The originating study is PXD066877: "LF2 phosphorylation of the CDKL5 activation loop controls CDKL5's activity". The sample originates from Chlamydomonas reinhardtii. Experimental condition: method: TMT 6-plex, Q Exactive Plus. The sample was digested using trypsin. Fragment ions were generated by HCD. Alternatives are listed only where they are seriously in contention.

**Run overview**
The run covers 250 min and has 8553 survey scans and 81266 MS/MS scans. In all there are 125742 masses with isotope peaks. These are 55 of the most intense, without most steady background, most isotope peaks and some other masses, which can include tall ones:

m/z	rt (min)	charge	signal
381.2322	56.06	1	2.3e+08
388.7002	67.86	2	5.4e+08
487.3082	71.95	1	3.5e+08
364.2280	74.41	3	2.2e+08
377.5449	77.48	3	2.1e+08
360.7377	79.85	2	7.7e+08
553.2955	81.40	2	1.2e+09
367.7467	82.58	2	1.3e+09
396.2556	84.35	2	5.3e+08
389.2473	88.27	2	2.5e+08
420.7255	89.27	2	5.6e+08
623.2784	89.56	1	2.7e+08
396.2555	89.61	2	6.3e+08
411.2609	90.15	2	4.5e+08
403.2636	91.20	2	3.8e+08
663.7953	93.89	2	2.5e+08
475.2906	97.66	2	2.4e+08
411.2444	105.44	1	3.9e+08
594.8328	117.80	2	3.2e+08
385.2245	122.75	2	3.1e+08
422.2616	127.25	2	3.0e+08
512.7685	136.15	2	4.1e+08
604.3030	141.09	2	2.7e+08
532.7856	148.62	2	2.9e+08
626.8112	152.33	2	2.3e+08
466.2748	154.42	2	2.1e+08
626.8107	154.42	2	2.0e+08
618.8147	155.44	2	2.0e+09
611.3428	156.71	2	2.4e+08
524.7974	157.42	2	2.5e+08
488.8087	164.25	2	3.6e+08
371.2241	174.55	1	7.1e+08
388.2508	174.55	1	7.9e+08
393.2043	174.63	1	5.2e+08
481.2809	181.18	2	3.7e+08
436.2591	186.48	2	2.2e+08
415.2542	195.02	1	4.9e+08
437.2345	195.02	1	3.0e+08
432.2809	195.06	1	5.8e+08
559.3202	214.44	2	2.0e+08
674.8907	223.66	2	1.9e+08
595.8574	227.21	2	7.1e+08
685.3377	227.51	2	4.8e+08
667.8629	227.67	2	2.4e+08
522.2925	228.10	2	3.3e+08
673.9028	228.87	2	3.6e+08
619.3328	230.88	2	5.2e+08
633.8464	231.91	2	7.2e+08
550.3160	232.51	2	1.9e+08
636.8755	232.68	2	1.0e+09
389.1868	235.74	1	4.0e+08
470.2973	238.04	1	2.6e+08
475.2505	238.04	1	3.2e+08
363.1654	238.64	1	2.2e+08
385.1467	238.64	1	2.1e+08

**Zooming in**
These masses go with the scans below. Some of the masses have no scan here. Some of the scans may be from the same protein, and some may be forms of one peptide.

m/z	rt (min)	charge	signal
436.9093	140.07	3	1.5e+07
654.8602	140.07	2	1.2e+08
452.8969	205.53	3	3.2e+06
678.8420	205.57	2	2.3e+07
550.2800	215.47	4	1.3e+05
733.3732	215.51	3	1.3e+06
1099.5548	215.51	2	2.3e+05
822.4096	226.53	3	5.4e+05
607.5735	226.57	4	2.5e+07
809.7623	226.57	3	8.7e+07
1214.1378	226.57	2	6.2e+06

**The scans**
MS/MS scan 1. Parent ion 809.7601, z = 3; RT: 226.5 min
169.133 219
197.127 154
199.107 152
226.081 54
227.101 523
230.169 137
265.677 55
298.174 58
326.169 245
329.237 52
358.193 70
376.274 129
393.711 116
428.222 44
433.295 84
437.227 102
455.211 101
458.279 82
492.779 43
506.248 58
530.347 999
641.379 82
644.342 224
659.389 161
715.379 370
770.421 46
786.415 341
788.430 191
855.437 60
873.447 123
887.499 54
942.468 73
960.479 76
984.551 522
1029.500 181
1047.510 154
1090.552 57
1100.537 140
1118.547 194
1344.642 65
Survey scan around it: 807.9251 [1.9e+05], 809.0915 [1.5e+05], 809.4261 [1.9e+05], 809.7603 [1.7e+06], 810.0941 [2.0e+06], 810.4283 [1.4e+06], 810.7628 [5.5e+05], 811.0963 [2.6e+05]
Ranked matches: {"(+229.16)-VEGEAASSSAPEVPVEEPGK(+229.16)": 0.99}
Interpreted peaks:
169.133 219 int. VP-CO
197.127 154 int. VP
199.107 152 int. PE-CO
226.081 54 n/a
227.101 523 int. PE
230.169 137 intact tag
265.677 55 y3++
298.174 58 n/a
326.169 245 int. PEV
329.237 52 b1
358.193 70 n/a
376.274 129 y1
393.711 116 n/a
428.222 44 n/a
433.295 84 y2
437.227 102 n/a
455.211 101 int. PVEE
458.279 82 b2
492.779 43 y7++
506.248 58 n/a
530.347 999 y3
641.379 82 y4-H2O
644.342 224 b4
659.389 161 y4
715.379 370 b5
770.421 46 y5-H2O
786.415 341 b6
788.430 191 y5
855.437 60 b7-H2O
873.447 123 b7
887.499 54 y6
942.468 73 b8-H2O
960.479 76 b8
984.551 522 y7
1029.500 181 b9-H2O
1047.510 154 b9
1090.552 57 a10
1100.537 140 b10-H2O
1118.547 194 b10
1344.642 65 b12

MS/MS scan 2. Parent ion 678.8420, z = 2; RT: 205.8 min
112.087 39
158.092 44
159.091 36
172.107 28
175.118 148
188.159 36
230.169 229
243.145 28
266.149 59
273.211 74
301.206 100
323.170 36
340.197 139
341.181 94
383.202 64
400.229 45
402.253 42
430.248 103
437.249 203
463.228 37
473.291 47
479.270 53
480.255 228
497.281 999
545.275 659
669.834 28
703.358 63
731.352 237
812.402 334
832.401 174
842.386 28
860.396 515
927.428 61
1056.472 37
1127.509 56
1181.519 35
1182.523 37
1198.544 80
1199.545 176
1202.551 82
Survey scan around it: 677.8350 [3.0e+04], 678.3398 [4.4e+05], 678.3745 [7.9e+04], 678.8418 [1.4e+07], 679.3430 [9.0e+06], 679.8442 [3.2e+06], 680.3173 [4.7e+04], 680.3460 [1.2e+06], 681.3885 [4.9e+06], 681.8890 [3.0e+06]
Ranked matches: {"(+229.16)-AEDWEPPAGR": 0.99}
Interpreted peaks:
112.087 39 imm(R-NH3)
158.092 44 y1-NH3
159.091 36 imm(W)
172.107 28 n/a
175.118 148 y1
188.159 36 n/a
230.169 229 intact tag
243.145 28 n/a
266.149 59 int. PPA
273.211 74 a1
301.206 100 b1
323.170 36 int. PPAG
340.197 139 n/a
341.181 94 n/a
383.202 64 y4-NH3
400.229 45 y4
402.253 42 a2
430.248 103 b2
437.249 203 n/a
463.228 37 n/a
473.291 47 n/a
479.270 53 n/a
480.255 228 y5-NH3
497.281 999 y5
545.275 659 b3
669.834 28 parent-H2O++
703.358 63 a4
731.352 237 b4
812.402 334 y7
832.401 174 a5
842.386 28 b5-H2O
860.396 515 b5
927.428 61 y8
1056.472 37 y9
1127.509 56 n/a
1181.519 35 n/a
1182.523 37 n/a
1198.544 80 n/a
1199.545 176 n/a
1202.551 82 n/a

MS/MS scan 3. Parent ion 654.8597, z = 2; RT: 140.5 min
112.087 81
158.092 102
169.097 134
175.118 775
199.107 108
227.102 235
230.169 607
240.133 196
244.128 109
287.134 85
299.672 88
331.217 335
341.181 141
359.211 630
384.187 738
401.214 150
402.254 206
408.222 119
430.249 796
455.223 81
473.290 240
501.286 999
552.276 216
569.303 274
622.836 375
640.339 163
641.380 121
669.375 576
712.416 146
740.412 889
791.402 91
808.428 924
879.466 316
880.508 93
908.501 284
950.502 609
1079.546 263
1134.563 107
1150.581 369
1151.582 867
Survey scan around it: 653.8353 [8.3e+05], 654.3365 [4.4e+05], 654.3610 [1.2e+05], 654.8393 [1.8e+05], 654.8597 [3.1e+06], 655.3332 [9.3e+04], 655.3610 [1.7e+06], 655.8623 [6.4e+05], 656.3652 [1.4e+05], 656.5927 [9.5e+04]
Ranked matches: {"(+229.16)-EAAPAAPAPER": 0.99}
Interpreted peaks:
112.087 81 imm(R-NH3)
158.092 102 y1-NH3
169.097 134 int. AP
175.118 775 y1
199.107 108 int. PE-CO
227.102 235 int. PE
230.169 607 intact tag
240.133 196 int. AAP
244.128 109 n/a
287.134 85 y2-NH3
299.672 88 n/a
331.217 335 a1
341.181 141 n/a
359.211 630 b1
384.187 738 y3-NH3
401.214 150 y3
402.254 206 a2
408.222 119 int. PAAPA
430.249 796 b2
455.223 81 y4-NH3
473.290 240 a3
501.286 999 b3
552.276 216 y5-NH3
569.303 274 y5
622.836 375 n/a
640.339 163 y6
641.380 121 a5
669.375 576 b5
712.416 146 a6
740.412 889 b6
791.402 91 y8-NH3
808.428 924 y8
879.466 316 y9
880.508 93 a8
908.501 284 b8
950.502 609 y10
1079.546 263 n/a
1134.563 107 n/a
1150.581 369 n/a
1151.582 867 n/a

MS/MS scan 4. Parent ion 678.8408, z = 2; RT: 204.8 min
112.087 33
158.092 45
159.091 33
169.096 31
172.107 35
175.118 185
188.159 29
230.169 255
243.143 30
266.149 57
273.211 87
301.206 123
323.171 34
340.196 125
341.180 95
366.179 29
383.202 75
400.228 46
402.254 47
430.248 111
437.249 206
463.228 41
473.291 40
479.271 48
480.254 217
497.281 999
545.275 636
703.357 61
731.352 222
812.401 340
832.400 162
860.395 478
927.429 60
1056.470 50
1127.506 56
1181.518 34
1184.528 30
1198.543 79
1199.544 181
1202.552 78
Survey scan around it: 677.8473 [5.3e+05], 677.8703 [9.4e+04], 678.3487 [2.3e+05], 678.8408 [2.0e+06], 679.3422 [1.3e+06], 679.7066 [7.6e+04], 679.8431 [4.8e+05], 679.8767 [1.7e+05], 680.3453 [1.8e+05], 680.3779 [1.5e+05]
Same precursor as scan 2. Recurring here: scan 2's b4, b5, y1, y4, y5, y7, y8 and y9.
Ranked matches: {"(+229.16)-AEDWEPPAGR": 0.99}
Interpreted peaks:
112.087 33 imm(R-NH3)
158.092 45 y1-NH3
159.091 33 imm(W)
169.096 31 int. PA
172.107 35 n/a
175.118 185 y1
188.159 29 n/a
230.169 255 intact tag
243.143 30 n/a
266.149 57 int. PPA
273.211 87 a1
301.206 123 b1
323.171 34 int. PPAG
340.196 125 n/a
341.180 95 n/a
366.179 29 n/a
383.202 75 y4-NH3
400.228 46 y4
402.254 47 a2
430.248 111 b2
437.249 206 n/a
463.228 41 n/a
473.291 40 n/a
479.271 48 n/a
480.254 217 y5-NH3
497.281 999 y5
545.275 636 b3
703.357 61 a4
731.352 222 b4
812.401 340 y7
832.400 162 a5
860.395 478 b5
927.429 60 y8
1056.470 50 y9
1127.506 56 n/a
1181.518 34 n/a
1184.528 30 n/a
1198.543 79 n/a
1199.544 181 n/a
1202.552 78 n/a

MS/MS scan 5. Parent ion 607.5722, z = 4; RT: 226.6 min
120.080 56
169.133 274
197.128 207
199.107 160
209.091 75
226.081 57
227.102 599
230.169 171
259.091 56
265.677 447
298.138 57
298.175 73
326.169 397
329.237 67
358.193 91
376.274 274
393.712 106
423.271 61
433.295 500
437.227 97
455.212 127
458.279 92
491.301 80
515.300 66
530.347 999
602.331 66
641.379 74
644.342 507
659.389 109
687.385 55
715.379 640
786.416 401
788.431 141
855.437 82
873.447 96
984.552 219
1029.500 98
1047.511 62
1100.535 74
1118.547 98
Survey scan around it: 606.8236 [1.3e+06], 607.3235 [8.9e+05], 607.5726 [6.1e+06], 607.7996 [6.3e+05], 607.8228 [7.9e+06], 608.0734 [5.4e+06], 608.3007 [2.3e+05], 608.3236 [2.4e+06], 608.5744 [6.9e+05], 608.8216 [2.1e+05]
The same neutral mass as scan 1, in a different charge state and at about the same time. Recurring here: that scan's b10, y1, y2, y3, y3++, y4, y5 and y7.
Ranked matches: {"(+229.16)-VEGEAASSSAPEVPVEEPGK(+229.16)": 0.99}
Interpreted peaks:
120.080 56 n/a
169.133 274 int. VP-CO
197.128 207 int. VP
199.107 160 int. PE-CO
209.091 75 int. PE-H2O
226.081 57 n/a
227.102 599 int. PE
230.169 171 intact tag
259.091 56 int. EE
265.677 447 y3++
298.138 57 int. APE
298.175 73 n/a
326.169 397 int. PEV
329.237 67 b1
358.193 91 n/a
376.274 274 y1
393.712 106 n/a
423.271 61 n/a
433.295 500 y2
437.227 97 n/a
455.212 127 int. PVEE
458.279 92 b2
491.301 80 n/a
515.300 66 b3
530.347 999 y3
602.331 66 n/a
641.379 74 y4-H2O
644.342 507 b4
659.389 109 y4
687.385 55 a5
715.379 640 b5
786.416 401 b6
788.431 141 y5
855.437 82 b7-H2O
873.447 96 b7
984.552 219 y7
1029.500 98 b9-H2O
1047.511 62 b9
1100.535 74 b10-H2O
1118.547 98 b10

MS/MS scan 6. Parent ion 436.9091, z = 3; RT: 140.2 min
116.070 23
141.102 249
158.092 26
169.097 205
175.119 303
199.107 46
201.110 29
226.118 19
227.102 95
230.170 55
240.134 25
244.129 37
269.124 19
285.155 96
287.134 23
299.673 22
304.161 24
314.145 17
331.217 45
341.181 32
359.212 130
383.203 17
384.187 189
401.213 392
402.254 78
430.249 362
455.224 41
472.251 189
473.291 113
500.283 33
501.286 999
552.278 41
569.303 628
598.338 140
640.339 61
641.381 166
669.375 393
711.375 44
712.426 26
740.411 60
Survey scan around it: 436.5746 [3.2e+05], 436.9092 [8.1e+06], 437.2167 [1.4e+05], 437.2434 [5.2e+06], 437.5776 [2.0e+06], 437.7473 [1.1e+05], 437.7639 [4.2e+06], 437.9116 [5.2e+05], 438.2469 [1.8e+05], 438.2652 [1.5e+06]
The same neutral mass as scan 3, at another charge and at about the same time. The peaks in common include scan 3's b2, b3, b5, b6, y1, y3, y5 and y6.
Ranked matches: {"(+229.16)-EAAPAAPAPER": 0.99}
Interpreted peaks:
116.070 23 n/a
141.102 249 int. AP-CO
158.092 26 y1-NH3
169.097 205 int. AP
175.119 303 y1
199.107 46 int. PE-CO
201.110 29 y3++
226.118 19 n/a
227.102 95 int. PE
230.170 55 intact tag
240.134 25 int. AAP
244.129 37 n/a
269.124 19 n/a
285.155 96 y5++
287.134 23 y2-NH3
299.673 22 n/a
304.161 24 y2
314.145 17 n/a
331.217 45 a1
341.181 32 n/a
359.212 130 b1
383.203 17 y3-H2O
384.187 189 y3-NH3
401.213 392 y3
402.254 78 a2
430.249 362 b2
455.224 41 y4-NH3
472.251 189 y4
473.291 113 a3
500.283 33 n/a
501.286 999 b3
552.278 41 y5-NH3
569.303 628 y5
598.338 140 b4
640.339 61 y6
641.381 166 a5
669.375 393 b5
711.375 44 y7
712.426 26 n/a
740.411 60 b6

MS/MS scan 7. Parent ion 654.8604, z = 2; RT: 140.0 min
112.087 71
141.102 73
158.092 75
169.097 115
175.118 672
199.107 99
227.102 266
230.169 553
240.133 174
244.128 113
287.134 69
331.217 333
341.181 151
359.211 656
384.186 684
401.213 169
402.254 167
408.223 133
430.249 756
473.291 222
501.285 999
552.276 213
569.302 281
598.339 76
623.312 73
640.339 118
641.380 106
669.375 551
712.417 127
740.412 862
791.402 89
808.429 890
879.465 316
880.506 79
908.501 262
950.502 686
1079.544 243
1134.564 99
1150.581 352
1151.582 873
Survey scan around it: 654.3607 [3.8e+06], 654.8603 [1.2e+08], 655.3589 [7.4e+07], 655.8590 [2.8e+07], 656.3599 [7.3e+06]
Same neutral mass as scan 6, in a different charge state and at about the same time. Recurring here: that scan's b3, b4, b5, b6, y1, y3, y5 and y6.
Ranked matches: {"(+229.16)-EAAPAAPAPER": 0.99}
Interpreted peaks:
112.087 71 imm(R-NH3)
141.102 73 int. AP-CO
158.092 75 y1-NH3
169.097 115 int. AP
175.118 672 y1
199.107 99 int. PE-CO
227.102 266 int. PE
230.169 553 intact tag
240.133 174 int. AAP
244.128 113 n/a
287.134 69 y2-NH3
331.217 333 a1
341.181 151 n/a
359.211 656 b1
384.186 684 y3-NH3
401.213 169 y3
402.254 167 a2
408.223 133 int. PAAPA
430.249 756 b2
473.291 222 a3
501.285 999 b3
552.276 213 y5-NH3
569.302 281 y5
598.339 76 b4
623.312 73 y6-NH3
640.339 118 y6
641.380 106 a5
669.375 551 b5
712.417 127 a6
740.412 862 b6
791.402 89 y8-NH3
808.429 890 y8
879.465 316 y9
880.506 79 a8
908.501 262 b8
950.502 686 y10
1079.544 243 n/a
1134.564 99 n/a
1150.581 352 n/a
1151.582 873 n/a

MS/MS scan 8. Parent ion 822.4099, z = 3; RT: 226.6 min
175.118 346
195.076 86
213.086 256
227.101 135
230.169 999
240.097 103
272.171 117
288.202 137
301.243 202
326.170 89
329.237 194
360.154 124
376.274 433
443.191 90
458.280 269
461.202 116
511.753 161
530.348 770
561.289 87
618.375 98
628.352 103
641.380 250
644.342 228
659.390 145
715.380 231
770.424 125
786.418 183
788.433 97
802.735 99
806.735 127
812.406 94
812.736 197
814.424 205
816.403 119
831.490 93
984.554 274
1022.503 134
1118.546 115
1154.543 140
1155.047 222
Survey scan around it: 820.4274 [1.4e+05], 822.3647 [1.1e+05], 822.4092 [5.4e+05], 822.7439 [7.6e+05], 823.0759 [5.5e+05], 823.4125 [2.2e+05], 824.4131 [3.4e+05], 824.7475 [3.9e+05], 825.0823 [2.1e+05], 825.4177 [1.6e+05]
Ranked matches: no confident match

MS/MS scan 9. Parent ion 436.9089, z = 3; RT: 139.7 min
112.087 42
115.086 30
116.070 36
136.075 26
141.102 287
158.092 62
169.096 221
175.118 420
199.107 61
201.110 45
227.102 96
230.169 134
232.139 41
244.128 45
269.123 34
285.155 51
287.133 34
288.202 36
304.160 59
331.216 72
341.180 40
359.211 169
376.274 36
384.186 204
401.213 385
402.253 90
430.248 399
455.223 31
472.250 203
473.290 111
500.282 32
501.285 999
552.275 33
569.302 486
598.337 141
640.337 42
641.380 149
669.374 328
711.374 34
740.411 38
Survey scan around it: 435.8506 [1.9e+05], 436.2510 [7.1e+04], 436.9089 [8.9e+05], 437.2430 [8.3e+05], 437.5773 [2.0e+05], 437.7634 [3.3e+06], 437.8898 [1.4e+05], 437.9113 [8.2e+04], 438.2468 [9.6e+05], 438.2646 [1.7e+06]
The same neutral mass as scan 3, at another charge. Shared peaks include scan 3's b2, b3, b5, b6, y1, y3, y5 and y6.
Ranked matches: {"(+229.16)-EAAPAAPAPER": 0.99}
Interpreted peaks:
112.087 42 imm(R-NH3)
115.086 30 n/a
116.070 36 n/a
136.075 26 n/a
141.102 287 int. AP-CO
158.092 62 y1-NH3
169.096 221 int. AP
175.118 420 y1
199.107 61 int. PE-CO
201.110 45 y3++
227.102 96 int. PE
230.169 134 intact tag
232.139 41 n/a
244.128 45 n/a
269.123 34 n/a
285.155 51 y5++
287.133 34 y2-NH3
288.202 36 n/a
304.160 59 y2
331.216 72 a1
341.180 40 n/a
359.211 169 b1
376.274 36 n/a
384.186 204 y3-NH3
401.213 385 y3
402.253 90 a2
430.248 399 b2
455.223 31 y4-NH3
472.250 203 y4
473.290 111 a3
500.282 32 n/a
501.285 999 b3
552.275 33 y5-NH3
569.302 486 y5
598.337 141 b4
640.337 42 y6
641.380 149 a5
669.374 328 b5
711.374 34 y7
740.411 38 b6

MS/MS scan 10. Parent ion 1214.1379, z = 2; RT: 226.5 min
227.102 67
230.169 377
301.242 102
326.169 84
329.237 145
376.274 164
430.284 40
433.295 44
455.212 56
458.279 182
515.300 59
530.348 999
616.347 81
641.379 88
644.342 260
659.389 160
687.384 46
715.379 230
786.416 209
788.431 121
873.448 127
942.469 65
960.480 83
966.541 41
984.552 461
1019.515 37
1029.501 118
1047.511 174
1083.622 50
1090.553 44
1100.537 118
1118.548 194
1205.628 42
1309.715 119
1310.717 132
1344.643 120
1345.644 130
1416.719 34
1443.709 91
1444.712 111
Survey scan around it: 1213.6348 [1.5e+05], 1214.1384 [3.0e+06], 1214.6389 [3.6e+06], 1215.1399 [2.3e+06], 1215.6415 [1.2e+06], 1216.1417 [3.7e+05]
Same neutral mass as scan 5, at another charge and at about the same time. Recurring here: scan 5's b9, b10, y1, y2, y3, y4, y5 and y7.
Ranked matches: {"(+229.16)-VEGEAASSSAPEVPVEEPGK(+229.16)": 0.99}
Interpreted peaks:
227.102 67 int. PE
230.169 377 intact tag
301.242 102 a1
326.169 84 int. PEV
329.237 145 b1
376.274 164 y1
430.284 40 a2
433.295 44 y2
455.212 56 int. PVEE
458.279 182 b2
515.300 59 b3
530.348 999 y3
616.347 81 a4
641.379 88 y4-H2O
644.342 260 b4
659.389 160 y4
687.384 46 a5
715.379 230 b5
786.416 209 b6
788.431 121 y5
873.448 127 b7
942.469 65 b8-H2O
960.480 83 b8
966.541 41 y7-H2O
984.552 461 y7
1019.515 37 a9
1029.501 118 b9-H2O
1047.511 174 b9
1083.622 50 y8
1090.553 44 a10
1100.537 118 b10-H2O
1118.548 194 b10
1205.628 42 parent-NH3++
1309.715 119 y10
1310.717 132 y10 13C
1344.643 120 b12
1345.644 130 b12 13C
1416.719 34 n/a
1443.709 91 b13
1444.712 111 b13 13C

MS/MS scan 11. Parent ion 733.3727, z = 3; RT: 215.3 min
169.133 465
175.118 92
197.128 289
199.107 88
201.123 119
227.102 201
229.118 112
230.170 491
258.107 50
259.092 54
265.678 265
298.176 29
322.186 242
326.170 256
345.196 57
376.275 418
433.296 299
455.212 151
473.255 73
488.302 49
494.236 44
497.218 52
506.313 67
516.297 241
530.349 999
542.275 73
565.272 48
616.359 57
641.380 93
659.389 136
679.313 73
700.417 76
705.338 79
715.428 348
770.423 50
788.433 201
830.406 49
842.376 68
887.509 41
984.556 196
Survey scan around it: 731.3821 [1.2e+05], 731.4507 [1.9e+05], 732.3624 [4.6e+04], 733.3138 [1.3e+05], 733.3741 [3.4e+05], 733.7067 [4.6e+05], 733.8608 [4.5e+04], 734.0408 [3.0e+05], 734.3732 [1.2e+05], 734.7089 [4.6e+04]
Relative to scan 1, this peptide measures about 229.16 Da lighter. The peaks in common include scan 1's y1, y2, y3, y3++, y4, y5, y6 and y7. Moved by the same mass: scan 1's b2 to 229.118.
Ranked matches: {"VEGEAASSSAPEVPVEEPGK(+229.16)": 0.90}
Interpreted peaks:
169.133 465 int. VP-CO
175.118 92 n/a
197.128 289 int. VP
199.107 88 int. PE-CO
201.123 119 a2
227.102 201 int. PE
229.118 112 b2
230.170 491 intact tag
258.107 50 int. GEA
259.092 54 int. EE
265.678 265 y3++
298.176 29 n/a
322.186 242 n/a
326.170 256 int. PEV
345.196 57 n/a
376.275 418 y1
433.296 299 y2
455.212 151 int. PVEE
473.255 73 n/a
488.302 49 n/a
494.236 44 n/a
497.218 52 n/a
506.313 67 n/a
516.297 241 n/a
530.349 999 y3
542.275 73 n/a
565.272 48 n/a
616.359 57 n/a
641.380 93 y4-H2O
659.389 136 y4
679.313 73 n/a
700.417 76 n/a
705.338 79 n/a
715.428 348 n/a
770.423 50 y5-H2O
788.433 201 y5
830.406 49 n/a
842.376 68 n/a
887.509 41 y6
984.556 196 y7

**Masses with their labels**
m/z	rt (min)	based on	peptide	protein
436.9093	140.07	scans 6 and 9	(+229.16)-EAAPAAPAPER	RSP4
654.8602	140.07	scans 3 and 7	(+229.16)-EAAPAAPAPER	RSP4
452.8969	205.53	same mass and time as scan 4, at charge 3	(+229.16)-AEDWEPPAGR	RSP4
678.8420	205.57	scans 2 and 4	(+229.16)-AEDWEPPAGR	RSP4
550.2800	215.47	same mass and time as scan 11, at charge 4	VEGEAASSSAPEVPVEEPGK(+229.16)	RSP4
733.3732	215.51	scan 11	VEGEAASSSAPEVPVEEPGK(+229.16)	RSP4
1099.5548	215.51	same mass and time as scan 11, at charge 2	VEGEAASSSAPEVPVEEPGK(+229.16)	RSP4
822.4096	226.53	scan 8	unknown	-
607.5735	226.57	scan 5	(+229.16)-VEGEAASSSAPEVPVEEPGK(+229.16)	RSP4
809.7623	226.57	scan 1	(+229.16)-VEGEAASSSAPEVPVEEPGK(+229.16)	RSP4
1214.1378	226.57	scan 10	(+229.16)-VEGEAASSSAPEVPVEEPGK(+229.16)	RSP4

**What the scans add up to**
- Scans 1, 2, 3, 4, 5, 6, 7, 9, 10 and 11: 3 peptides of Flagellar radial spoke protein 4 (RSP4, Q01656). These scans cover residues 181-211 and 302-311 of its 465 residues.